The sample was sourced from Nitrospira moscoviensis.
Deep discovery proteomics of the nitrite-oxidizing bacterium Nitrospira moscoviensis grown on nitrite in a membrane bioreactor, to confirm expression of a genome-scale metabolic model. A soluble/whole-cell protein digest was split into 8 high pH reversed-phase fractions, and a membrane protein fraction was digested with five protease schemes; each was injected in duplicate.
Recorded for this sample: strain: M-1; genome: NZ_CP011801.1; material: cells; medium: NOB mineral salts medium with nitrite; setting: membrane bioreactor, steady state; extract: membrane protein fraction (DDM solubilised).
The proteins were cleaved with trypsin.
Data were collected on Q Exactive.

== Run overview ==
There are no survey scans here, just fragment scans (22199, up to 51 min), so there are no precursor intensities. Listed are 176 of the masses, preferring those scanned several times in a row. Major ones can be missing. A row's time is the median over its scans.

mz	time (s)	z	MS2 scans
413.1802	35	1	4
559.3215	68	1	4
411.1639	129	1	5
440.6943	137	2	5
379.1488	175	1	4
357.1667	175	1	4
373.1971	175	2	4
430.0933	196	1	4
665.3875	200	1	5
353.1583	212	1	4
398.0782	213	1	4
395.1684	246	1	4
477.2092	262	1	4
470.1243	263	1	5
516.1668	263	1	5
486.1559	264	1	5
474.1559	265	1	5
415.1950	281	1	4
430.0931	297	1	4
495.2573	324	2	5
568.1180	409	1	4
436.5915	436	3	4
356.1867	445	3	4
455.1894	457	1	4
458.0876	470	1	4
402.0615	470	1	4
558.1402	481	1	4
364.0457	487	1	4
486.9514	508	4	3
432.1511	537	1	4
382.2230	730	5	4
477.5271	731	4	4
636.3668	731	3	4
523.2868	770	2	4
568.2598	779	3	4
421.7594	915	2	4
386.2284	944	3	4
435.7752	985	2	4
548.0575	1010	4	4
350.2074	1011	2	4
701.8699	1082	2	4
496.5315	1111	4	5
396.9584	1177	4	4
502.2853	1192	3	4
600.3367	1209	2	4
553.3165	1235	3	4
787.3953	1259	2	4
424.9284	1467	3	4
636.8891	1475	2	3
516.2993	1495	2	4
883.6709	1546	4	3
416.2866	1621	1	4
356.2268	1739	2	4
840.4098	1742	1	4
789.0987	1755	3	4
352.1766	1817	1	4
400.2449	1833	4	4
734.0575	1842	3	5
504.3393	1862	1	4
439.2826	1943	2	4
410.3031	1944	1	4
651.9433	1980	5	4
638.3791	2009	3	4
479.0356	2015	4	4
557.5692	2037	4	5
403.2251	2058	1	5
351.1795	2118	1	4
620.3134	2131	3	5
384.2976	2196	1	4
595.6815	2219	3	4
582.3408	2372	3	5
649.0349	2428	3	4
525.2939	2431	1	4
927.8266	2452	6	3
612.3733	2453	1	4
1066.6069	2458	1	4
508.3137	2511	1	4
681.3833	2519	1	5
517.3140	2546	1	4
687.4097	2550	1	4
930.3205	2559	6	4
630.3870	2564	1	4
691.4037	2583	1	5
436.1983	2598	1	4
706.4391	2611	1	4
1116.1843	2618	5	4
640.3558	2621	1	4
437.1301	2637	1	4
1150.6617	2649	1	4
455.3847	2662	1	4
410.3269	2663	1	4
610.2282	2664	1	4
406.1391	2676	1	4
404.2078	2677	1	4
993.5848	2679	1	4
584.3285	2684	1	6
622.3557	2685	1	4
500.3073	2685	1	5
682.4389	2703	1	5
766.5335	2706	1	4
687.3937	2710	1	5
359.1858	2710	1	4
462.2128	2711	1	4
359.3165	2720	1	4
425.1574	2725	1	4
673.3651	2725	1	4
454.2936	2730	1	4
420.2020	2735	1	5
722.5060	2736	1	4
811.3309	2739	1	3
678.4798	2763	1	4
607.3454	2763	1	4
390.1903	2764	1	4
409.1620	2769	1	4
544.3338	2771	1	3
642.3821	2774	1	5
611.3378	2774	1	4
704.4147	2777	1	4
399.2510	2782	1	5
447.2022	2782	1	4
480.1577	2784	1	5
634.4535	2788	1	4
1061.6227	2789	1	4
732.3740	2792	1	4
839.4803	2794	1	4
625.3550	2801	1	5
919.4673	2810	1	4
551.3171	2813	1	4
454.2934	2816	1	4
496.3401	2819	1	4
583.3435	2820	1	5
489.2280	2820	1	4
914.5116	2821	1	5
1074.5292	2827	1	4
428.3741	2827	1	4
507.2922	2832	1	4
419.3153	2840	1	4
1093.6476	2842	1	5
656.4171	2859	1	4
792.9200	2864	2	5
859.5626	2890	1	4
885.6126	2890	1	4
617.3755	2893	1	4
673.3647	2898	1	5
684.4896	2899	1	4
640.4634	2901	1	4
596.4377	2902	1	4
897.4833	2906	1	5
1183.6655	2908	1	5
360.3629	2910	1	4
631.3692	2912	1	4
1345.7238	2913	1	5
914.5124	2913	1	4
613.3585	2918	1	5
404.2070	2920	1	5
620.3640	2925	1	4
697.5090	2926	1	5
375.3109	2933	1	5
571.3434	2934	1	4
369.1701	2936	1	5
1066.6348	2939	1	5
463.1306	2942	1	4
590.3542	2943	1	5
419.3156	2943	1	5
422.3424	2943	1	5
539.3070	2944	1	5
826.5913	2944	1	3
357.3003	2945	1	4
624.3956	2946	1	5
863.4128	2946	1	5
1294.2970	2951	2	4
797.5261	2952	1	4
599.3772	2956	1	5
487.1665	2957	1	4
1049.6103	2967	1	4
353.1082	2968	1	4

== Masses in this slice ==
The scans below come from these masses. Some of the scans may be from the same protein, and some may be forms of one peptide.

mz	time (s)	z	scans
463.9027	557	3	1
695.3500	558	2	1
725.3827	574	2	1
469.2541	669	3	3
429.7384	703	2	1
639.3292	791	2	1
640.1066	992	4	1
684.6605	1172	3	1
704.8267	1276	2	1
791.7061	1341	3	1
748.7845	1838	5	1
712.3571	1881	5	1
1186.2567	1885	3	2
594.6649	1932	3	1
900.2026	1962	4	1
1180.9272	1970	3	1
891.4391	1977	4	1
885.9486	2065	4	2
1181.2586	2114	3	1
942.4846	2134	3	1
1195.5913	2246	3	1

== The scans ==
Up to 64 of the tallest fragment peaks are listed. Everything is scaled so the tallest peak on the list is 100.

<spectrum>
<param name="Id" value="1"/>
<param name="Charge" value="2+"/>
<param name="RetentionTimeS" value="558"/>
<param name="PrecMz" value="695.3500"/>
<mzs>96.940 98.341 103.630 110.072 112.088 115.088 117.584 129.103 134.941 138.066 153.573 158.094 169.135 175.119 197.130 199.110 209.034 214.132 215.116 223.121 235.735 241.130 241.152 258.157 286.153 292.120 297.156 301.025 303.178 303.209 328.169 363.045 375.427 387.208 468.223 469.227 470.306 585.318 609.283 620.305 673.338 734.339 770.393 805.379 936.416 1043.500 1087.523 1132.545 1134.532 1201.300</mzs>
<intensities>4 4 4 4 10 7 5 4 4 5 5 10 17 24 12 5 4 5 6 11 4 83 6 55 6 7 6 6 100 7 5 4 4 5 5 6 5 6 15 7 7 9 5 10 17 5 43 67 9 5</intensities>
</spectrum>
Marked peaks: [(175.119, "y(1) +R"), (303.178, "y(3) +AG"), (620.305, "y(6) +TTD"), (734.339, "y(7) +N"), (805.379, "y(8) +A"), (936.416, "y(9) +M"), (1132.545, "y(11) +PV"), (258.157, "b(2) +TR"), (585.318, "b(5) +PVM"), (770.393, "b(7) +AN"), (1087.523, "b(10) +TTD"), (158.094, "y(1)-NH3"), (214.132, "y(2)-H2O"), (215.116, "y(2)-NH3"), (286.153, "y(3)-NH3"), (241.130, "b(2)-NH3"), (169.135, "int PV-CO"), (197.130, "int PV"), (328.169, "int PVM"), (112.088, "imm R-NH3")]
Best candidate: TRPVMANTTDAGR
Certainty: 0.99

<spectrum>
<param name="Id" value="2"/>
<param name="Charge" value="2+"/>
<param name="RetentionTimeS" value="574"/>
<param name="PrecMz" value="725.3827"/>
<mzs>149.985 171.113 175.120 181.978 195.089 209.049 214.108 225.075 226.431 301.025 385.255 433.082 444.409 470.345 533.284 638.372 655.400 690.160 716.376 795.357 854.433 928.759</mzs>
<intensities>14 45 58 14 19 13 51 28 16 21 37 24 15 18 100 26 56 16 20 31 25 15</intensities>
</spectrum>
Marked peaks: [(175.120, "y(1) +R"), (385.255, "y(3) +PI"), (655.400, "y(5) +NR"), (533.284, "y(9)++"), (171.113, "b(2) +VA"), (795.357, "b(8)"), (638.372, "y(5)-NH3"), (854.433, "y(7)-NH3"), (716.376, "precursor-H2O++"), (195.089, "int GH")]
Best candidate: VAVDGHTDNRPIR
Certainty: 0.90

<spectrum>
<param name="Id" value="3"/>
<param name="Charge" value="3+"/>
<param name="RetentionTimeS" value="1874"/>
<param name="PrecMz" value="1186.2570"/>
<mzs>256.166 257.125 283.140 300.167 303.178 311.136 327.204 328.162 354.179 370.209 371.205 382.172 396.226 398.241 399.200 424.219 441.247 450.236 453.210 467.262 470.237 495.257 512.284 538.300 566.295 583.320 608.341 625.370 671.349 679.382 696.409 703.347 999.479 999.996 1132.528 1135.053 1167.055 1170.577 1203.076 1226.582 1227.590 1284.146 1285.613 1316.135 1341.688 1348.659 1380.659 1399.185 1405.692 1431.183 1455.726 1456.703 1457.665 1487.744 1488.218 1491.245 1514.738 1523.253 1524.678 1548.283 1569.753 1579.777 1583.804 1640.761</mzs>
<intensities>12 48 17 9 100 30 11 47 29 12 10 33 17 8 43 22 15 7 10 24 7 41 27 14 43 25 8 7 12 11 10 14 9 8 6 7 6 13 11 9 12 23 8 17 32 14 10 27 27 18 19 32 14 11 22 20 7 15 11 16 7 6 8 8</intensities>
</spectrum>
Marked peaks: [(303.178, "y(3) +AGR"), (1405.692, "y(13)"), (703.347, "y(13)++"), (1167.055, "y(22)++"), (1316.135, "y(26)++"), (1380.659, "y(27)++ +E"), (1431.183, "y(28)++ +T"), (1523.253, "y(30)++ +AL"), (1579.777, "y(31)++ +L"), (257.125, "b(3) +AAN"), (328.162, "b(4) +A"), (399.200, "b(5) +A"), (512.284, "b(6) +L"), (583.320, "b(7) +A"), (696.409, "b(8) +L"), (1341.688, "y(13)-CH4SO"), (671.349, "y(13)-CH4SO++"), (1135.053, "y(22)-CH4SO++"), (1348.659, "y(27)-CH4SO++"), (1399.185, "y(28)-CH4SO++"), (1491.245, "y(30)-CH4SO++"), (1514.738, "y(30)-NH3++"), (311.136, "b(4)-NH3"), (382.172, "b(5)-NH3"), (495.257, "b(6)-NH3"), (566.295, "b(7)-NH3"), (679.382, "b(8)-NH3"), (300.167, "a(4)"), (371.205, "a(5)"), (256.166, "int AAL"), (327.204, "int AALA"), (370.209, "int NAAL"), (470.237, "int DTRP")]
Best candidate: AANAALALTEGGLAAAEIHGYADTRPVM(+15.99)ANTTDAGR
Certainty: 0.90

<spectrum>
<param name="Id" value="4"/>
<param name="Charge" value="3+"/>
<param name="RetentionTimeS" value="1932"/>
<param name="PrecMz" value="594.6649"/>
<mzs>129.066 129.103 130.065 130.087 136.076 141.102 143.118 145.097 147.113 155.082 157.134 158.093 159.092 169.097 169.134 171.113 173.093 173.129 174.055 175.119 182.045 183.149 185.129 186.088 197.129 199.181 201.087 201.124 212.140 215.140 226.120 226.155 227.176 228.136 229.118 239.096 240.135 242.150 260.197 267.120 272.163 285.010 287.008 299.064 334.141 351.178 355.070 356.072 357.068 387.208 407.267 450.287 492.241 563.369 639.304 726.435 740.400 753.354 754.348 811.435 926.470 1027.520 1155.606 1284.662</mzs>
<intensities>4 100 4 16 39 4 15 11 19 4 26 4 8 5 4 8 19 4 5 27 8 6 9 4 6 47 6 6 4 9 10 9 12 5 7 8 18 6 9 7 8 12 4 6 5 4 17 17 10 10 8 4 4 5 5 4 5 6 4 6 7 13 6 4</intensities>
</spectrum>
Marked peaks: [(147.113, "y(1) +K"), (260.197, "y(2) +L"), (407.267, "y(3) +F"), (740.400, "y(6) +FAD"), (811.435, "y(7) +A"), (926.470, "y(8) +D"), (1027.520, "y(9) +T"), (1155.606, "y(10) +K"), (1284.662, "y(11) +E"), (227.176, "b(2) +LL"), (129.103, "y(1)-H2O"), (130.087, "y(1)-NH3"), (199.181, "a(2)"), (272.163, "int TAV"), (334.141, "int DAF")]
Best candidate: LLTAVEKTDAFADFLK
Certainty: 0.99

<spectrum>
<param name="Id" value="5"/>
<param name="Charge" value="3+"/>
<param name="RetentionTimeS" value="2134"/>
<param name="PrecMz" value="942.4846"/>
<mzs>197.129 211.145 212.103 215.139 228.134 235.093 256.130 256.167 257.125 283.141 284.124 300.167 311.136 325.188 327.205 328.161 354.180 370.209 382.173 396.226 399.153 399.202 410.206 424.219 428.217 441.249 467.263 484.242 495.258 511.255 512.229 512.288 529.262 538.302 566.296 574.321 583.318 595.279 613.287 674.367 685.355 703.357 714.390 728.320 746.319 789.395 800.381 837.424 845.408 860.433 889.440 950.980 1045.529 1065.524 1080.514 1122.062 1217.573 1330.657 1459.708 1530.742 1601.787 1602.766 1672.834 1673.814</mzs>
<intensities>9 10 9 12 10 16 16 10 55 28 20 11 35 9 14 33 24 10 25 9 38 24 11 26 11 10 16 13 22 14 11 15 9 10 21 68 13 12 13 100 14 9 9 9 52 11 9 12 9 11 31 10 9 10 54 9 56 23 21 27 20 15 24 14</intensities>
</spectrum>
Compared with scan 3, this peptide measures about 731.32 Da lighter. Shared peaks include scan 3's b(3), b(4), b(5), b(6) and b(7). Shifted by that mass, divided by the ion's charge: that scan's y(13) to 674.367 (y(6) here), y(28)++ to 1065.524 (y(21)++ here).
Marked peaks: [(674.367, "y(6)"), (789.395, "y(7) +D"), (860.433, "y(8) +A"), (1080.514, "y(10) +GY"), (1217.573, "y(11) +H"), (1330.657, "y(12) +I"), (1459.708, "y(13) +E"), (1530.742, "y(14) +A"), (1601.787, "y(15) +A"), (1672.834, "y(16) +A"), (1065.524, "y(21)++"), (1122.062, "y(22)++ +L"), (257.125, "b(3) +AAN"), (328.161, "b(4) +A"), (399.202, "b(5) +A"), (512.288, "b(6) +L"), (583.318, "b(7) +A"), (311.136, "b(4)-NH3"), (382.173, "b(5)-NH3"), (495.258, "b(6)-NH3"), (566.296, "b(7)-NH3"), (300.167, "a(4)"), (197.129, "int PV"), (215.139, "int LT"), (228.134, "int GGL"), (256.167, "int AAL"), (327.205, "int AALA"), (370.209, "int NAAL")]
Best candidate: AANAALALTEGGLAAAEIHGYADTRPVMA
Certainty: 0.99

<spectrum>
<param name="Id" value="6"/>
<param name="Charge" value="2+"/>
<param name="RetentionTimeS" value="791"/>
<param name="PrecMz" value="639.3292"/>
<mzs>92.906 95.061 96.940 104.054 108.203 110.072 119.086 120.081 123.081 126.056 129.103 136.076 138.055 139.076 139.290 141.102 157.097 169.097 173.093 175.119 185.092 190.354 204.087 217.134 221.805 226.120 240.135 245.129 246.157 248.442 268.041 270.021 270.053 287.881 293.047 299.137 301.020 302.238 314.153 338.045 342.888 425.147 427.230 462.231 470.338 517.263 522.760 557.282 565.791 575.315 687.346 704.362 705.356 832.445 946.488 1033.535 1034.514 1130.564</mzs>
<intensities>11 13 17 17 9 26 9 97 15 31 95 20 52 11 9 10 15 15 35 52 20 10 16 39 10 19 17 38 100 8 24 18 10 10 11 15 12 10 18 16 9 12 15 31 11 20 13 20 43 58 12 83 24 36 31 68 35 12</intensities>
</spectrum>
Marked peaks: [(175.119, "y(1) +R"), (246.157, "y(2) +A"), (462.231, "y(4) +SE"), (575.315, "y(5) +L"), (704.362, "y(6) +E"), (832.445, "y(7) +K"), (946.488, "y(8) +N"), (1033.535, "y(9) +S"), (517.263, "y(9)++"), (1130.564, "y(10) +P"), (565.791, "y(10)++"), (245.129, "b(2) +FP"), (314.153, "b(3)-H2O"), (557.282, "b(5)-NH3"), (217.134, "a(2)"), (157.097, "int PS-CO"), (185.092, "int PS"), (299.137, "int PSN"), (427.230, "int PSNK"), (120.081, "imm F")]
Best candidate: FPSNKELSEAR
Certainty: 0.99

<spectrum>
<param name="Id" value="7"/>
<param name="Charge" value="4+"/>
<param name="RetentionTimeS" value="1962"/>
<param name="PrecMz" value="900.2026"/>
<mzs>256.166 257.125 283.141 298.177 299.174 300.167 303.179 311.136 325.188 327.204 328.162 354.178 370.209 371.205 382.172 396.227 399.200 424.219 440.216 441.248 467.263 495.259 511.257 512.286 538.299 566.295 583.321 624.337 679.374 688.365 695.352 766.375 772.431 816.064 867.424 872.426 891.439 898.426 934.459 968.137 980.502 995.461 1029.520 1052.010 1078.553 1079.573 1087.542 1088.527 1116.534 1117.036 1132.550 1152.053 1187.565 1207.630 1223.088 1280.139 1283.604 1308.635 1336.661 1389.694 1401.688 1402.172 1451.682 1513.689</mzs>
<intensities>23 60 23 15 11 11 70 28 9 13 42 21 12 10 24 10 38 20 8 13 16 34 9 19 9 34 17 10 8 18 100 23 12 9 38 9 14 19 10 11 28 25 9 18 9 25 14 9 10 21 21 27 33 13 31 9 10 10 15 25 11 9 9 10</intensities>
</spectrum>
Compared with scan 3, the neutral mass is about 41.03 Da heavier. Recurring here: that scan's b(3), b(4), b(5), b(6), b(7) and y(3). Shifted by that mass, divided by the ion's charge: scan 3's y(22)++ to 1187.565, y(26)++ to 1336.661, y(28)++ to 1451.682.
Marked peaks: [(303.179, "y(3) +AGR"), (1132.550, "y(11)"), (1389.694, "y(13) +TR"), (695.352, "y(13)++"), (898.426, "y(17)++"), (995.461, "y(18)++ +H(+57.02)"), (1052.010, "y(19)++ +I"), (1116.534, "y(20)++ +E"), (1152.053, "y(21)++ +A"), (1187.565, "y(22)++ +A"), (1223.088, "y(23)++ +A"), (872.426, "y(25)+++ +GL"), (1336.661, "y(26)++ +G"), (891.439, "y(26)+++"), (934.459, "y(27)+++ +E"), (1451.682, "y(28)++ +T"), (968.137, "y(28)+++"), (1029.520, "y(30)+++ +AL"), (257.125, "b(3) +AAN"), (328.162, "b(4) +A"), (399.200, "b(5) +A"), (512.286, "b(6) +L"), (583.321, "b(7) +A"), (311.136, "b(4)-NH3"), (382.172, "b(5)-NH3"), (495.259, "b(6)-NH3"), (566.295, "b(7)-NH3"), (679.374, "b(8)-NH3"), (1207.630, "b(14)-NH3"), (300.167, "a(4)"), (371.205, "a(5)"), (256.166, "int AAL"), (299.174, "int GGLA"), (327.204, "int AALA"), (370.209, "int NAAL"), (1117.036, "y(20)++ 13C")]
Best candidate: AANAALALTEGGLAAAEIH(+57.02)GYADTRPVMANTTDAGR
Certainty: 0.65
Other possibilities: AANAALALTEGGLAAAEIHGYAD(+57.02)TRPVMANTTDAGR (prob. 0.10); anything else (prob. 0.25)

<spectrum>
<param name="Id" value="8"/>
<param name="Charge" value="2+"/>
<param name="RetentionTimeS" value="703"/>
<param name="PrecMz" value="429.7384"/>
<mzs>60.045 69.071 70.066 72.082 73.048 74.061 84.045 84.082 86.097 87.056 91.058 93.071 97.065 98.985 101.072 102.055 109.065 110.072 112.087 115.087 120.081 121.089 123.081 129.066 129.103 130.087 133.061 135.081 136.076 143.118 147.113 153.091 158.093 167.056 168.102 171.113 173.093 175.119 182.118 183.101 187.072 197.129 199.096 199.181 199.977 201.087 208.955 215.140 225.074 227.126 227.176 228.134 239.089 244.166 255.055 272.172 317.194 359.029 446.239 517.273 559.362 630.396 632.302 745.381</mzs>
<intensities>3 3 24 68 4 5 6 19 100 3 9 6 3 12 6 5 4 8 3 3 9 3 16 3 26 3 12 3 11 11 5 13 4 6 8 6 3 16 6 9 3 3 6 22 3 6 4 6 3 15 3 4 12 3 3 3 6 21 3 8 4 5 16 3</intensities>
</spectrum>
Marked peaks: [(175.119, "y(1) +R"), (317.194, "y(3) +AA"), (446.239, "y(4) +E"), (517.273, "y(5) +A"), (632.302, "y(6) +D"), (745.381, "y(7) +L"), (227.176, "b(2) +LL"), (158.093, "y(1)-NH3"), (199.181, "a(2)"), (84.045, "imm E-H2O"), (86.097, "imm L/I"), (102.055, "imm E"), (112.087, "imm R-NH3")]
Best candidate: LLDAEAAR
Certainty: 0.99

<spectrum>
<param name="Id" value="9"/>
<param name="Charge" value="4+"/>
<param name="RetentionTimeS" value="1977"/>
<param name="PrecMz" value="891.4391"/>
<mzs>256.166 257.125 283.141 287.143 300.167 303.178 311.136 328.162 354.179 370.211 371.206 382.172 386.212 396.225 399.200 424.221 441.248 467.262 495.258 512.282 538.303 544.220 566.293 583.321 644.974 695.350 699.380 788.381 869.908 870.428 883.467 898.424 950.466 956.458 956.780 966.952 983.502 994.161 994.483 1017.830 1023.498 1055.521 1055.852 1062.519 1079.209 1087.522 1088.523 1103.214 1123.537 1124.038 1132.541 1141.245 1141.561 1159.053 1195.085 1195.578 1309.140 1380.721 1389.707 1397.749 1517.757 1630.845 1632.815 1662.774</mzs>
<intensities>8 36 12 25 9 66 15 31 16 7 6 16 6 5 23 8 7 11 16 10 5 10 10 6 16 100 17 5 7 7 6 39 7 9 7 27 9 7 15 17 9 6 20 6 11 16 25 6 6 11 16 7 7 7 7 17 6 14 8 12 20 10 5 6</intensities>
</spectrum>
Marked peaks: [(303.178, "y(3) +AGR"), (1132.541, "y(11)"), (1389.707, "y(13) +TR"), (695.350, "y(13)++"), (788.381, "y(15)++ +AD"), (869.908, "y(16)++ +Y"), (898.424, "y(17)++ +G"), (966.952, "y(18)++ +H"), (644.974, "y(18)+++"), (1023.498, "y(19)++ +I"), (1123.537, "y(21)++ +AE"), (1159.053, "y(22)++ +A"), (956.458, "y(28)+++"), (1017.830, "y(30)+++ +AL"), (1055.521, "y(31)+++ +L"), (1079.209, "y(32)+++ +A"), (257.125, "b(3) +AAN"), (328.162, "b(4) +A"), (399.200, "b(5) +A"), (512.282, "b(6) +L"), (583.321, "b(7) +A"), (1062.519, "b(12)"), (1517.757, "b(17)"), (1630.845, "b(18) +I"), (1087.522, "b(23)++"), (311.136, "b(4)-NH3"), (382.172, "b(5)-NH3"), (495.258, "b(6)-NH3"), (566.293, "b(7)-NH3"), (300.167, "a(4)"), (371.206, "a(5)"), (256.166, "int AAL"), (370.211, "int NAAL"), (1055.852, "y(31)+++ 13C"), (1124.038, "y(21)++ 13C")]
Best candidate: AANAALALTEGGLAAAEIHGYADTRPVMANTTDAGR with a sodium ion in place of a proton (+21.982 Da) (unlocalised)
Certainty: 0.40
Other possibilities: anything else (prob. 0.60)

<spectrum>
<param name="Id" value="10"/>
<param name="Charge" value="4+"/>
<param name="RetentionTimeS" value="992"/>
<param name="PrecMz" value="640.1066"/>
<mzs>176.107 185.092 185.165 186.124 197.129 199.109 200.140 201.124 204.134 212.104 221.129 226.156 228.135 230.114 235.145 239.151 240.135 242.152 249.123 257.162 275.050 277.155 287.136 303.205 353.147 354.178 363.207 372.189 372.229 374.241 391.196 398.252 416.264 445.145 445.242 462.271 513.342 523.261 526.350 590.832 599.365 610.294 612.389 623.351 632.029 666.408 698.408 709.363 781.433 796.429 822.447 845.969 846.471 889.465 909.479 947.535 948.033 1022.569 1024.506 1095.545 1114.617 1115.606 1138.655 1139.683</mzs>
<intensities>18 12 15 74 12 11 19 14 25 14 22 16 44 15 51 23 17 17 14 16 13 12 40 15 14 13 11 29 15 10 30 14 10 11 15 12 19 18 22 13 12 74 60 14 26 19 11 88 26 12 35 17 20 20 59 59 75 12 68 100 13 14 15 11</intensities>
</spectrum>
Marked peaks: [(204.134, "y(2) +GK"), (303.205, "y(3) +V"), (374.241, "y(4) +A"), (1138.655, "y(11)"), (698.408, "y(13)++ +EK"), (947.535, "y(18)++"), (632.029, "y(18)+++"), (230.114, "b(3) +TAG"), (287.136, "b(4) +G"), (709.363, "b(14)++"), (186.124, "y(2)-H2O"), (212.104, "b(3)-H2O"), (948.033, "y(18)++ 13C")]
Best candidate: TAGGIYVPDSAKEKPQRGVVQAVGK as its M+2 isotope
Certainty: 0.90

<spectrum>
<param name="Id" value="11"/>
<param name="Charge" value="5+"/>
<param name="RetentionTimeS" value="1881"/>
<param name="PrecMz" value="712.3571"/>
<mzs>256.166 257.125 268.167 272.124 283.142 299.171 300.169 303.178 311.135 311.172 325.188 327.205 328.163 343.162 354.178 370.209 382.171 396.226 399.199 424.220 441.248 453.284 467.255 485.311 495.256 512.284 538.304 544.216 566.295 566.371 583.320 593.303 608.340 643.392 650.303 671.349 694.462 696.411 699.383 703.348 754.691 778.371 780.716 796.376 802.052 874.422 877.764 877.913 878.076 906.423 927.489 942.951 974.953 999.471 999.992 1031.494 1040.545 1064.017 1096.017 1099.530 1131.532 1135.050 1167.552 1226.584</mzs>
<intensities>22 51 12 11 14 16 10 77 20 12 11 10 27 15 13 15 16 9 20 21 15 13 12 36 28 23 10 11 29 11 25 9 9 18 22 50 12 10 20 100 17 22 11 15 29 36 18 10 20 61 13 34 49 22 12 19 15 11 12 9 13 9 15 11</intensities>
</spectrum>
Marked peaks: [(303.178, "y(3) +AGR"), (703.348, "y(13)++"), (796.376, "y(15)++ +AD"), (877.913, "y(16)++ +Y"), (906.423, "y(17)++ +G"), (974.953, "y(18)++ +H"), (650.303, "y(18)+++"), (1031.494, "y(19)++ +I"), (1096.017, "y(20)++ +E"), (1131.532, "y(21)++ +A"), (754.691, "y(21)+++"), (778.371, "y(22)+++ +A"), (802.052, "y(23)+++ +A"), (877.764, "y(26)+++ +GGL"), (257.125, "b(3) +AAN"), (328.163, "b(4) +A"), (399.199, "b(5) +A"), (512.284, "b(6) +L"), (583.320, "b(7) +A"), (696.411, "b(8) +L"), (1040.545, "b(12)"), (671.349, "y(13)-CH4SO++"), (874.422, "y(17)-CH4SO++"), (942.951, "y(18)-CH4SO++"), (1064.017, "y(20)-CH4SO++"), (1099.530, "y(21)-CH4SO++"), (311.135, "b(4)-NH3"), (382.171, "b(5)-NH3"), (495.256, "b(6)-NH3"), (566.295, "b(7)-NH3"), (300.169, "a(4)"), (256.166, "int AAL"), (272.124, "int AAE"), (299.171, "int GGLA"), (327.205, "int AALA"), (343.162, "int AAAE"), (370.209, "int NAAL")]
Best candidate: AANAALALTEGGLAAAEIHGYADTRPVM(+15.99)ANTTDAGR as its M+1 isotope
Certainty: 0.99

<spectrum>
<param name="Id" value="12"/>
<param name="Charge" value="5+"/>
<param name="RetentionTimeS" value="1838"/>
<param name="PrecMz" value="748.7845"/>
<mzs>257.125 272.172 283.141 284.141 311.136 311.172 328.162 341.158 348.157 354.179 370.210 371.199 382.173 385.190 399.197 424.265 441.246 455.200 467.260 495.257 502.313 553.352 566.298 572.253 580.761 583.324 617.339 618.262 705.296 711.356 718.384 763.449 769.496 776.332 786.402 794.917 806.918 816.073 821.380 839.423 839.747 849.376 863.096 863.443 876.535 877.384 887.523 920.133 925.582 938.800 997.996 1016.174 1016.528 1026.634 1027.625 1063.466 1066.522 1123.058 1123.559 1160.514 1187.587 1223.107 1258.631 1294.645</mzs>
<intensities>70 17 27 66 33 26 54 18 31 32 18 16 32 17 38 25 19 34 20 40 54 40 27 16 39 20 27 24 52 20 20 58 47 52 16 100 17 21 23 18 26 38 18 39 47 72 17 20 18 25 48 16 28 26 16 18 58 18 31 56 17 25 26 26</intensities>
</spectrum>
Compared with scan 5, this peptide measures about 914.45 Da heavier. The peaks in common include scan 5's b(3), b(4), b(5) and b(7).
Marked peaks: [(502.313, "y(5)"), (617.339, "y(6) +D"), (718.384, "y(7) +T"), (794.917, "y(15)++"), (997.996, "y(19)++"), (1066.522, "y(20)++ +H"), (711.356, "y(20)+++"), (1123.058, "y(21)++ +I"), (1187.587, "y(22)++ +E"), (1223.107, "y(23)++ +A"), (1258.631, "y(24)++ +A"), (839.423, "y(24)+++"), (863.096, "y(25)+++ +A"), (938.800, "y(28)+++ +GGL"), (257.125, "b(3) +AAN"), (328.162, "b(4) +A"), (399.197, "b(5) +A"), (583.324, "b(7) +LA"), (786.402, "y(15)-NH3++"), (311.136, "b(4)-NH3"), (382.173, "b(5)-NH3"), (495.257, "b(6)-NH3"), (566.298, "b(7)-NH3"), (1294.645, "b(27)-NH3++"), (370.210, "int NAAL"), (1123.559, "y(21)++ 13C")]
Best candidate: AANAALALTEGGLAAAEIHGYADTRPVMANTTDAGRAK
Certainty: 0.90

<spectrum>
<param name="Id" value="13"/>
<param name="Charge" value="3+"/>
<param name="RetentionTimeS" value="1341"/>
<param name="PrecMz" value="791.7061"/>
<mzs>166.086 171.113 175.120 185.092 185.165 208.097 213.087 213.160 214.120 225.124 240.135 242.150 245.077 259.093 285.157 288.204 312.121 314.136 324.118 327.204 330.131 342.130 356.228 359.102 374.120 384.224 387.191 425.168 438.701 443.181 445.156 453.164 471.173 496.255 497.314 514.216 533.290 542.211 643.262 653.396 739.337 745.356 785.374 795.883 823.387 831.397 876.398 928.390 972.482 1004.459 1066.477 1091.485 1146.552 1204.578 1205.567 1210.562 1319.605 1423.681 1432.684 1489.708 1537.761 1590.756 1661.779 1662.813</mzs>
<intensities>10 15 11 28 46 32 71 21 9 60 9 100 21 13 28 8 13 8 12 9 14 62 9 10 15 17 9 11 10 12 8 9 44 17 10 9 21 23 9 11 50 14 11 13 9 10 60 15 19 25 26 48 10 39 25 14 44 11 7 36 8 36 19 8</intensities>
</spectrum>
Marked peaks: [(496.255, "y(4)"), (739.337, "y(6) +NE"), (876.398, "y(7) +H"), (438.701, "y(7)++"), (1004.459, "y(8) +Q"), (1091.485, "y(9) +S"), (1204.578, "y(10) +L"), (1319.605, "y(11) +D"), (1432.684, "y(12) +L"), (1489.708, "y(13) +G"), (745.356, "y(13)++"), (1590.756, "y(14) +T"), (795.883, "y(14)++"), (1661.779, "y(15) +A"), (831.397, "y(15)++"), (1066.477, "y(19)++"), (242.150, "b(2) +IQ"), (225.124, "b(2)-NH3"), (171.113, "int GL"), (185.092, "int PD-CO"), (213.087, "int PD"), (245.077, "int DE"), (259.093, "int EE"), (312.121, "int EEA-H2O"), (324.118, "int PDE-H2O"), (330.131, "int EEA"), (342.130, "int PDE"), (374.120, "int DEE"), (387.191, "int TGLD"), (445.156, "int DEEA"), (471.173, "int PDEE"), (542.211, "int PDEEA"), (643.262, "int PDEEAT")]
Best candidate: IQPDEEATGLDLSQHNERAYS
Certainty: 0.99

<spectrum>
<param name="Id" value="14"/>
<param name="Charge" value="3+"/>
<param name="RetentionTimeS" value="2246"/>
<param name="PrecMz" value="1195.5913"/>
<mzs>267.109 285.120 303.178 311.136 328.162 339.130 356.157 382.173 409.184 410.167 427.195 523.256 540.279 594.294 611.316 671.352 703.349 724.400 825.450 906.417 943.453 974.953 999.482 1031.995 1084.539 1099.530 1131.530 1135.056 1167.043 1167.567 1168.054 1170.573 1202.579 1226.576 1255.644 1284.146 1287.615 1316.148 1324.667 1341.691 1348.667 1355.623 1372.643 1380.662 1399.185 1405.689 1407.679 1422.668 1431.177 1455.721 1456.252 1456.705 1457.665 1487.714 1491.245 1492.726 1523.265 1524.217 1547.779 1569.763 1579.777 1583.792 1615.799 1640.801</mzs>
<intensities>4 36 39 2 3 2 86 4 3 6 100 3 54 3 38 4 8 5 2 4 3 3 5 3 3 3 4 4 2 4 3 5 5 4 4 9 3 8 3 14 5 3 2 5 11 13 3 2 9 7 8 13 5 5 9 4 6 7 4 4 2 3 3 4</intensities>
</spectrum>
Marked peaks: [(303.178, "y(3) +AGR"), (1405.689, "y(13)"), (703.349, "y(13)++"), (906.417, "y(17)++"), (974.953, "y(18)++ +H"), (1131.530, "y(21)++ +AEI"), (1167.043, "y(22)++ +A"), (1202.579, "y(23)++ +A"), (1287.615, "y(25)++ +GL"), (1316.148, "y(26)++ +G"), (1380.662, "y(27)++ +E"), (1431.177, "y(28)++ +T"), (1487.714, "y(29)++ +L"), (1579.777, "y(31)++ +LA"), (285.120, "b(3) +(+27.99)-AAN"), (356.157, "b(4) +A"), (427.195, "b(5) +A"), (540.279, "b(6) +L"), (611.316, "b(7) +A"), (724.400, "b(8) +L"), (825.450, "b(9) +T"), (1084.539, "y(11)-CH4SO"), (1341.691, "y(13)-CH4SO"), (671.352, "y(13)-CH4SO++"), (1099.530, "y(21)-CH4SO++"), (1135.056, "y(22)-CH4SO++"), (1170.573, "y(23)-CH4SO++"), (1348.667, "y(27)-CH4SO++"), (1399.185, "y(28)-CH4SO++"), (1422.668, "y(28)-NH3++"), (1455.721, "y(29)-CH4SO++"), (1547.779, "y(31)-CH4SO++"), (267.109, "b(3)-H2O"), (339.130, "b(4)-NH3"), (409.184, "b(5)-H2O"), (410.167, "b(5)-NH3"), (523.256, "b(6)-NH3"), (594.294, "b(7)-NH3"), (328.162, "a(4)")]
Best candidate: (+27.99)-AANAALALTEGGLAAAEIHGYADTRPVM(+15.99)ANTTDAGR
Certainty: 0.40
Other possibilities: anything else (prob. 0.60)

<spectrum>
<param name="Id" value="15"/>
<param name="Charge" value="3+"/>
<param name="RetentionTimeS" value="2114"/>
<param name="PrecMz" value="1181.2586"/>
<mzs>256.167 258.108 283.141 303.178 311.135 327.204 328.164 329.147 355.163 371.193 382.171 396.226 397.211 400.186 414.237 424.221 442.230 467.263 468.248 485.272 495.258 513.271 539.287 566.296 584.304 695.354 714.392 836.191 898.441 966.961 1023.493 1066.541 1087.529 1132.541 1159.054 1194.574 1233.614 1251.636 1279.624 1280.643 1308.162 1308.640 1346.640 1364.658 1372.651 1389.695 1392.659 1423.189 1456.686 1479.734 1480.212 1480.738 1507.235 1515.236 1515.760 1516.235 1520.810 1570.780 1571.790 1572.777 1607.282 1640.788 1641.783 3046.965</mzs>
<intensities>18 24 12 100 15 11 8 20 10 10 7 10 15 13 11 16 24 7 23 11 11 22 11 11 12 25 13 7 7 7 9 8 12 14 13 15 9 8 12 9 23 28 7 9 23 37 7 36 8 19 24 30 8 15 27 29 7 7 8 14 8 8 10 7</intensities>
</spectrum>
Marked peaks: [(303.178, "y(3) +AGR"), (1132.541, "y(11)"), (1389.695, "y(13) +TR"), (695.354, "y(13)++"), (898.441, "y(17)++"), (966.961, "y(18)++ +H"), (1023.493, "y(19)++ +I"), (1159.054, "y(22)++ +AAE"), (1194.574, "y(23)++ +A"), (1279.624, "y(25)++ +GL"), (1372.651, "y(27)++ +EG"), (1423.189, "y(28)++ +T"), (1479.734, "y(29)++ +L"), (1515.236, "y(30)++ +A"), (1571.790, "y(31)++ +L"), (1607.282, "y(32)++ +A"), (258.108, "b(3) +AAN(+0.98)"), (329.147, "b(4) +A"), (400.186, "b(5) +A"), (513.271, "b(6) +L"), (584.304, "b(7) +A"), (311.135, "b(4)-H2O"), (382.171, "b(5)-H2O"), (495.258, "b(6)-H2O"), (566.296, "b(7)-H2O"), (485.272, "a(6)"), (256.167, "int AAL"), (327.204, "int AALA"), (371.193, "int N(+0.98)AAL")]
Best candidate: AAN(+0.98)AALALTEGGLAAAEIHGYADTRPVMANTTDAGR
Certainty: 0.85
Other possibilities: anything else (prob. 0.15)

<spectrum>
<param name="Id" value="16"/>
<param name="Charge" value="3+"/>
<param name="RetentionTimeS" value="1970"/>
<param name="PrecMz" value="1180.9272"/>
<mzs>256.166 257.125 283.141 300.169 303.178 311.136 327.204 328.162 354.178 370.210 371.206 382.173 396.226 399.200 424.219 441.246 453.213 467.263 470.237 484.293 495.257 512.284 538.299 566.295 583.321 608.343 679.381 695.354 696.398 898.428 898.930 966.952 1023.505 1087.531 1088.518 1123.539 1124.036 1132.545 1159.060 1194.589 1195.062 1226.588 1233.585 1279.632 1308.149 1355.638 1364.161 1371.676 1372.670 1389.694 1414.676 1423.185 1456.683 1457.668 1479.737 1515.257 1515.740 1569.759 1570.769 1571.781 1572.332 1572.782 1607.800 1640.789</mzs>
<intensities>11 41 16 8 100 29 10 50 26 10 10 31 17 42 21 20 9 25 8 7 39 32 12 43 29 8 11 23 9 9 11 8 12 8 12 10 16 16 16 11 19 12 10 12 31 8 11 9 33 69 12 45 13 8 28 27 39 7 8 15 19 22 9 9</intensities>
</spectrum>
Against scan 15, this peptide measures about 0.99 Da lighter. The peaks in common include scan 15's y(22)++, y(23)++, y(25)++, y(27)++, y(28)++, y(29)++, y(30)++ and y(31)++. Moved by the same mass: scan 15's b(5) to 399.200, b(6) to 512.284, b(7) to 583.321.
Marked peaks: [(303.178, "y(3) +AGR"), (1132.545, "y(11)"), (1389.694, "y(13) +TR"), (695.354, "y(13)++"), (898.428, "y(17)++"), (966.952, "y(18)++ +H"), (1023.505, "y(19)++ +I"), (1123.539, "y(21)++ +AE"), (1159.060, "y(22)++ +A"), (1194.589, "y(23)++ +A"), (1279.632, "y(25)++ +GL"), (1308.149, "y(26)++ +G"), (1372.670, "y(27)++ +E"), (1423.185, "y(28)++ +T"), (1479.737, "y(29)++ +L"), (1515.257, "y(30)++ +A"), (1571.781, "y(31)++ +L"), (257.125, "b(3) +AAN"), (328.162, "b(4) +A"), (399.200, "b(5) +A"), (512.284, "b(6) +L"), (583.321, "b(7) +A"), (696.398, "b(8) +L"), (1371.676, "y(13)-H2O"), (1364.161, "y(27)-NH3++"), (1414.676, "y(28)-NH3++"), (311.136, "b(4)-NH3"), (382.173, "b(5)-NH3"), (495.257, "b(6)-NH3"), (566.295, "b(7)-NH3"), (679.381, "b(8)-NH3"), (300.169, "a(4)"), (371.206, "a(5)"), (484.293, "a(6)"), (256.166, "int AAL"), (327.204, "int AALA"), (370.210, "int NAAL"), (470.237, "int DTRP"), (898.930, "y(17)++ 13C"), (1124.036, "y(21)++ 13C")]
Best candidate: AANAALALTEGGLAAAEIHGYADTRPVMANTTDAGR
Certainty: 0.99

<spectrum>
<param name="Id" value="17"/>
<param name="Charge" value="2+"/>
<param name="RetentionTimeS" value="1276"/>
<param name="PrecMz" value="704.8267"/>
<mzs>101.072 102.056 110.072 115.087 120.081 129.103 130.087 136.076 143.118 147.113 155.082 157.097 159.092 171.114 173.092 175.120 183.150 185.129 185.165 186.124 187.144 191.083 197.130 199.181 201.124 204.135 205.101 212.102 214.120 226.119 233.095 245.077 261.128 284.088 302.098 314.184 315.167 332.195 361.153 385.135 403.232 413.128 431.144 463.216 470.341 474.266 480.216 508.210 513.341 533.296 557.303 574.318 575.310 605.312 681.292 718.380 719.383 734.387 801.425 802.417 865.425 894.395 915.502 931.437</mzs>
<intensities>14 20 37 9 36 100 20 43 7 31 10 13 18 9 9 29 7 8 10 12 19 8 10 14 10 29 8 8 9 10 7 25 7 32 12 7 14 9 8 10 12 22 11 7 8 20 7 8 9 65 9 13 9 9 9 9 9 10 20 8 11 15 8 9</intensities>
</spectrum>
Marked peaks: [(147.113, "y(1) +K"), (204.135, "y(2) +G"), (332.195, "y(3) +Q"), (403.232, "y(4) +A"), (474.266, "y(5) +A"), (605.312, "y(6) +M"), (718.380, "y(7) +L"), (865.425, "y(8) +M(+15.99)"), (302.098, "b(3) +EGD"), (431.144, "b(4) +E"), (129.103, "y(1)-H2O"), (130.087, "y(1)-NH3"), (186.124, "y(2)-H2O"), (314.184, "y(3)-H2O"), (315.167, "y(3)-NH3"), (801.425, "y(8)-CH4SO"), (284.088, "b(3)-H2O"), (413.128, "b(4)-H2O"), (102.056, "a(1)"), (101.072, "imm Q")]
Best candidate: EGDEIM(+15.99)LMAAQGK
Certainty: 0.65
Other possibilities: EGDEIMLM(+15.99)AAQGK (prob. 0.35)

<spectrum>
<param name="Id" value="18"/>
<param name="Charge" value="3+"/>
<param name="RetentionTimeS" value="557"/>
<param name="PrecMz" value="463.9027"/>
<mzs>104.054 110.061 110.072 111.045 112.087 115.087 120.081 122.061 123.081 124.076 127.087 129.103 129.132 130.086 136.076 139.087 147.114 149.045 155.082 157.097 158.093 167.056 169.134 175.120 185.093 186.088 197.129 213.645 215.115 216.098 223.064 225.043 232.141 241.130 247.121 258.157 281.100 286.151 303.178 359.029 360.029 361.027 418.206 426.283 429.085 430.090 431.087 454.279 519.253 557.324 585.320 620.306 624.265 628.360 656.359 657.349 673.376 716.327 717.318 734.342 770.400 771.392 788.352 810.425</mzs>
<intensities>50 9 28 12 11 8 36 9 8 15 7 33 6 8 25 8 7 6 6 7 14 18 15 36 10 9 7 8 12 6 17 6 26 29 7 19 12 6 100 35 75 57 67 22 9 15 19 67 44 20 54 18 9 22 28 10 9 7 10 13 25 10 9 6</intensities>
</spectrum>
The same neutral mass as scan 1, in a different charge state and at about the same time. Shared peaks include scan 1's b(2), b(5), b(7), y(1), y(3), y(6) and y(7).
Marked peaks: [(175.120, "y(1) +R"), (232.141, "y(2) +G"), (303.178, "y(3) +A"), (418.206, "y(4) +D"), (519.253, "y(5) +T"), (620.306, "y(6) +T"), (734.342, "y(7) +N"), (258.157, "b(2) +TR"), (454.279, "b(4) +PV"), (585.320, "b(5) +M"), (656.359, "b(6) +A"), (770.400, "b(7) +N"), (158.093, "y(1)-NH3"), (215.115, "y(2)-NH3"), (286.151, "y(3)-NH3"), (717.318, "y(7)-NH3"), (788.352, "y(8)-NH3"), (241.130, "b(2)-NH3"), (426.283, "a(4)"), (557.324, "a(5)"), (628.360, "a(6)"), (169.134, "int PV-CO"), (186.088, "int AN"), (197.129, "int PV"), (216.098, "int NT"), (104.054, "imm M"), (112.087, "imm R-NH3")]
Best candidate: TRPVMANTTDAGR
Certainty: 0.99

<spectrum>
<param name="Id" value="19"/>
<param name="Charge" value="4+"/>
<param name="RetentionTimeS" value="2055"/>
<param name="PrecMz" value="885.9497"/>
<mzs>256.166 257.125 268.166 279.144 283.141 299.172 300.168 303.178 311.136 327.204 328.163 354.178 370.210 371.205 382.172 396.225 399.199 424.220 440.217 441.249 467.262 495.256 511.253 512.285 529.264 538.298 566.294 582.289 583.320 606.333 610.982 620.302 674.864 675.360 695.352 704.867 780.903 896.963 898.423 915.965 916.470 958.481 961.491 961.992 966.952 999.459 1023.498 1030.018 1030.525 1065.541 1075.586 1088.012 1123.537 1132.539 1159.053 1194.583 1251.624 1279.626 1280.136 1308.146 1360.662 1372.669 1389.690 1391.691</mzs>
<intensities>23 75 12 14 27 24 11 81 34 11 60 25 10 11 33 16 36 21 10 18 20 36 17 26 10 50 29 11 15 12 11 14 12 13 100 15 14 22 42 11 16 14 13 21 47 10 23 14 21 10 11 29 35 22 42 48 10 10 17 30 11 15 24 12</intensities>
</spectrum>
Same neutral mass as scan 16, at another charge. The peaks in common include scan 16's y(18)++, y(19)++, y(21)++, y(22)++, y(23)++, y(25)++, y(26)++ and y(27)++.
Marked peaks: [(303.178, "y(3) +AGR"), (620.302, "y(6) +TTD"), (1132.539, "y(11)"), (1389.690, "y(13) +TR"), (695.352, "y(13)++"), (898.423, "y(17)++"), (966.952, "y(18)++ +H"), (1023.498, "y(19)++ +I"), (1088.012, "y(20)++ +E"), (1123.537, "y(21)++ +A"), (1159.053, "y(22)++ +A"), (1194.583, "y(23)++ +A"), (1279.626, "y(25)++ +GL"), (1308.146, "y(26)++ +G"), (1372.669, "y(27)++ +E"), (257.125, "b(3) +AAN"), (328.163, "b(4) +A"), (399.199, "b(5) +A"), (512.285, "b(6) +L"), (583.320, "b(7) +A"), (311.136, "b(4)-NH3"), (382.172, "b(5)-NH3"), (495.256, "b(6)-NH3"), (566.294, "b(7)-NH3"), (300.168, "a(4)"), (371.205, "a(5)"), (256.166, "int AAL"), (299.172, "int GGLA"), (327.204, "int AALA"), (370.210, "int NAAL"), (1280.136, "y(25)++ 13C")]
Best candidate: AANAALALTEGGLAAAEIHGYADTRPVMANTTDAGR
Certainty: 0.99

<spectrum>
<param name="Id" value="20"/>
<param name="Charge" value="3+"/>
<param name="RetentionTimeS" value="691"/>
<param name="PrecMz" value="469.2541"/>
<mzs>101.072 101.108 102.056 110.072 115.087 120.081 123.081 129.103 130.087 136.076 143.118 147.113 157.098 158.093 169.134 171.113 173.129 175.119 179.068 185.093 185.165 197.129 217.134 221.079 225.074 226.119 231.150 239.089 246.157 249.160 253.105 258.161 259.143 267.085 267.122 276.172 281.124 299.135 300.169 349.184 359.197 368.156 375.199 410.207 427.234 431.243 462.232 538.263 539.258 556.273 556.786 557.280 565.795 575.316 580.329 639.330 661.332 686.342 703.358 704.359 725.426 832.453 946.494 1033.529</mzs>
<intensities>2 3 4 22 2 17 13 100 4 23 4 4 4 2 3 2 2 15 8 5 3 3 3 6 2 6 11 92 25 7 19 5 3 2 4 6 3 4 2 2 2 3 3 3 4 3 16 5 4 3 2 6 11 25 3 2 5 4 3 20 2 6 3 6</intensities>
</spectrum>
Against scan 6, this peptide measures about 128.10 Da heavier. Recurring here: scan 6's y(2), y(4), y(5), y(6), y(7), y(8), y(9) and y(10)++.
Marked peaks: [(175.119, "y(1) +R"), (246.157, "y(2) +A"), (375.199, "y(3) +E"), (462.232, "y(4) +S"), (575.316, "y(5) +L"), (704.359, "y(6) +E"), (832.453, "y(7) +K"), (946.494, "y(8) +N"), (1033.529, "y(9) +S"), (565.795, "y(10)++ +P"), (639.330, "y(11)++ +F"), (276.172, "b(2) +KF"), (158.093, "y(1)-NH3"), (686.342, "y(6)-H2O"), (556.786, "y(10)-H2O++"), (258.161, "b(2)-H2O"), (259.143, "b(2)-NH3"), (101.108, "a(1)"), (281.124, "int PSN-H2O"), (299.135, "int PSN"), (427.234, "int PSNK"), (556.273, "int PSNKE"), (102.056, "imm E"), (120.081, "imm F")]
Best candidate: KFPSNKELSEAR
Certainty: 0.99

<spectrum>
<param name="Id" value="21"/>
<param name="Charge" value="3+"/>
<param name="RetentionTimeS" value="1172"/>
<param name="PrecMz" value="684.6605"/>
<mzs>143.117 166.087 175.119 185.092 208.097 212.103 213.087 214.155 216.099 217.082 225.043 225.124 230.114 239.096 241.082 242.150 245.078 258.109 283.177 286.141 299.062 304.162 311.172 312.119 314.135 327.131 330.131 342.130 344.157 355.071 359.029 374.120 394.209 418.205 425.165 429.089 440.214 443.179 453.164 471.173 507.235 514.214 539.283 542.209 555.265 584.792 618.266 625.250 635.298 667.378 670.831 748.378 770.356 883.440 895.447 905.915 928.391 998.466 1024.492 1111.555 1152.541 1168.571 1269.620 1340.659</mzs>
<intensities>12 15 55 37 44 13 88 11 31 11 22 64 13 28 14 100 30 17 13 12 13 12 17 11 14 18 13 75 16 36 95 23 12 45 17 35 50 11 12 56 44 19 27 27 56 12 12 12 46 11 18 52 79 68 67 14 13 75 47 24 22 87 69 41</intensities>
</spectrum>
Relative to scan 13, this peptide measures about 321.14 Da lighter. Recurring here: scan 13's b(2). Shifted by that mass: scan 13's y(4) to 175.119 (y(1) here), y(6) to 418.205 (y(3) here), y(7) to 555.265 (y(4) here), y(9) to 770.356 (y(6) here), y(10) to 883.440 (y(7) here).
Marked peaks: [(175.119, "y(1) +R"), (304.162, "y(2) +E"), (418.205, "y(3) +N"), (555.265, "y(4) +H"), (770.356, "y(6) +SQ"), (883.440, "y(7) +L"), (998.466, "y(8) +D"), (1111.555, "y(9) +L"), (1168.571, "y(10) +G"), (584.792, "y(10)++"), (1269.620, "y(11) +T"), (1340.659, "y(12) +A"), (670.831, "y(12)++"), (905.915, "y(16)++"), (242.150, "b(2) +IQ"), (225.124, "b(2)-NH3"), (214.155, "a(2)"), (212.103, "int ATG-H2O"), (230.114, "int ATG"), (286.141, "int GLD"), (312.119, "int EEA-H2O"), (330.131, "int EEA"), (342.130, "int PDE"), (374.120, "int DEE"), (471.173, "int PDEE"), (542.209, "int PDEEA")]
Best candidate: IQPDEEATGLDLSQHNER
Certainty: 0.99

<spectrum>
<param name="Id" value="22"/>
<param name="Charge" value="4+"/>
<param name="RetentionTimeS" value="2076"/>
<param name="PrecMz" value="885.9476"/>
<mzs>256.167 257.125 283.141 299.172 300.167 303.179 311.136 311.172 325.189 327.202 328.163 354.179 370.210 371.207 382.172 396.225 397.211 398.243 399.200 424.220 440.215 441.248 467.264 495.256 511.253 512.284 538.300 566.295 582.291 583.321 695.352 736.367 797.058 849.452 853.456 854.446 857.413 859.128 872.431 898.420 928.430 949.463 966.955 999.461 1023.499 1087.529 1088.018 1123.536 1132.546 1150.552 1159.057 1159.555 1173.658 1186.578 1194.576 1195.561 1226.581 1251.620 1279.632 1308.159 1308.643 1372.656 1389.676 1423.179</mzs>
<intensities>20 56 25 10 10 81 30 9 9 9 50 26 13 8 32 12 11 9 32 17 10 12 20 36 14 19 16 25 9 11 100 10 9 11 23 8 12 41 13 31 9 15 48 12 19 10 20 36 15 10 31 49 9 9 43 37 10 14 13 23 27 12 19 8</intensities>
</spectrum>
Same neutral mass as scan 16, at another charge, but 2 min later. Recurring here: that scan's y(18)++, y(19)++, y(21)++, y(22)++, y(23)++, y(25)++, y(27)++ and y(28)++.
Marked peaks: [(303.179, "y(3) +AGR"), (1132.546, "y(11)"), (695.352, "y(13)++ +TR"), (898.420, "y(17)++"), (966.955, "y(18)++ +H"), (1023.499, "y(19)++ +I"), (1088.018, "y(20)++ +E"), (1123.536, "y(21)++ +A"), (1159.057, "y(22)++ +A"), (1194.576, "y(23)++ +A"), (1279.632, "y(25)++ +GL"), (872.431, "y(26)+++ +G"), (1372.656, "y(27)++ +E"), (1423.179, "y(28)++ +T"), (257.125, "b(3) +AAN"), (328.163, "b(4) +A"), (399.200, "b(5) +A"), (512.284, "b(6) +L"), (583.321, "b(7) +A"), (1150.552, "y(22)-NH3++"), (311.136, "b(4)-NH3"), (382.172, "b(5)-NH3"), (495.256, "b(6)-NH3"), (566.295, "b(7)-NH3"), (300.167, "a(4)"), (371.207, "a(5)"), (256.167, "int AAL"), (299.172, "int GGLA"), (327.202, "int AALA"), (370.210, "int NAAL"), (1159.555, "y(22)++ 13C")]
Best candidate: AANAALALTEGGLAAAEIHGYADTRPVMANTTDAGR
Certainty: 0.99

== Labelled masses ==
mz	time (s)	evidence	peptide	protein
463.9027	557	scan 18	TRPVMANTTDAGR	Putative Outer membrane protein, OmpA/MotB family (A0A0K2G6R5)
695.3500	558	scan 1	TRPVMANTTDAGR	Putative Outer membrane protein, OmpA/MotB family (A0A0K2G6R5)
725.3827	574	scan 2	VAVDGHTDNRPIR	Putative Outer membrane protein, OmpA/MotB family (A0A0K2G6R5)
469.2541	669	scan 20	KFPSNKELSEAR	Putative Outer membrane protein, OmpA/MotB family (A0A0K2G6R5)
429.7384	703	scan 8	LLDAEAAR	Putative Efflux transporter, membrane fusion protein (A0A0K2GIH5)
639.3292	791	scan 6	FPSNKELSEAR	Putative Outer membrane protein, OmpA/MotB family (A0A0K2G6R5)
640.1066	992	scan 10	TAGGIYVPDSAKEKPQRGVVQAVGK as its M+2 isotope	groS
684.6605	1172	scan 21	IQPDEEATGLDLSQHNER	amtB
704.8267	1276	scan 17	EGDEIM(+15.99)LMAAQGK (site uncertain)	gyrA
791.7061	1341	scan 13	IQPDEEATGLDLSQHNERAYS	amtB
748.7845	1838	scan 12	AANAALALTEGGLAAAEIHGYADTRPVMANTTDAGRAK	Putative Outer membrane protein, OmpA/MotB family (A0A0K2G6R5)
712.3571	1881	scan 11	AANAALALTEGGLAAAEIHGYADTRPVM(+15.99)ANTTDAGR as its M+1 isotope	Putative Outer membrane protein, OmpA/MotB family (A0A0K2G6R5)
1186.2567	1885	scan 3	AANAALALTEGGLAAAEIHGYADTRPVM(+15.99)ANTTDAGR	Putative Outer membrane protein, OmpA/MotB family (A0A0K2G6R5)
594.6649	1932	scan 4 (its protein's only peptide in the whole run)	LLTAVEKTDAFADFLK	Uncharacterized protein (A0A0K2G737) (rests on one peptide)
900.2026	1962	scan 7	AANAALALTEGGLAAAEIH(+57.02)GYADTRPVMANTTDAGR (uncertain)	Putative Outer membrane protein, OmpA/MotB family (A0A0K2G6R5), if the peptide is right
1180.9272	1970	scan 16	AANAALALTEGGLAAAEIHGYADTRPVMANTTDAGR	Putative Outer membrane protein, OmpA/MotB family (A0A0K2G6R5)
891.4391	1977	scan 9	AANAALALTEGGLAAAEIHGYADTRPVMANTTDAGR + a sodium ion in place of a proton (+21.982 Da) (site open) (only a guess)	Putative Outer membrane protein, OmpA/MotB family (A0A0K2G6R5), if the peptide is right
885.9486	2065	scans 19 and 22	AANAALALTEGGLAAAEIHGYADTRPVMANTTDAGR	Putative Outer membrane protein, OmpA/MotB family (A0A0K2G6R5)
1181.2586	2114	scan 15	AAN(+0.98)AALALTEGGLAAAEIHGYADTRPVMANTTDAGR	Putative Outer membrane protein, OmpA/MotB family (A0A0K2G6R5)
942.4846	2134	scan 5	AANAALALTEGGLAAAEIHGYADTRPVMA	Putative Outer membrane protein, OmpA/MotB family (A0A0K2G6R5)
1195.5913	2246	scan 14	(+27.99)-AANAALALTEGGLAAAEIHGYADTRPVM(+15.99)ANTTDAGR (only a guess)	Putative Outer membrane protein, OmpA/MotB family (A0A0K2G6R5), if the peptide is right

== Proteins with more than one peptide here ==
- Scans 1, 2, 3, 5, 6, 11, 12, 15, 16, 18, 19, 20 and 22: 7 peptides of Putative Outer membrane protein, OmpA/MotB family (NITMOv2_0198, A0A0K2G6R5). These scans cover residues 338-350 and 356-405 of its 415 residues. Scans 7, 9 and 14 may belong here too.
- Scans 13 and 21: 2 peptides of Ammonium transporter (amtB, A0A0K2G9S7). These scans cover residues 421-441 of its 441 residues.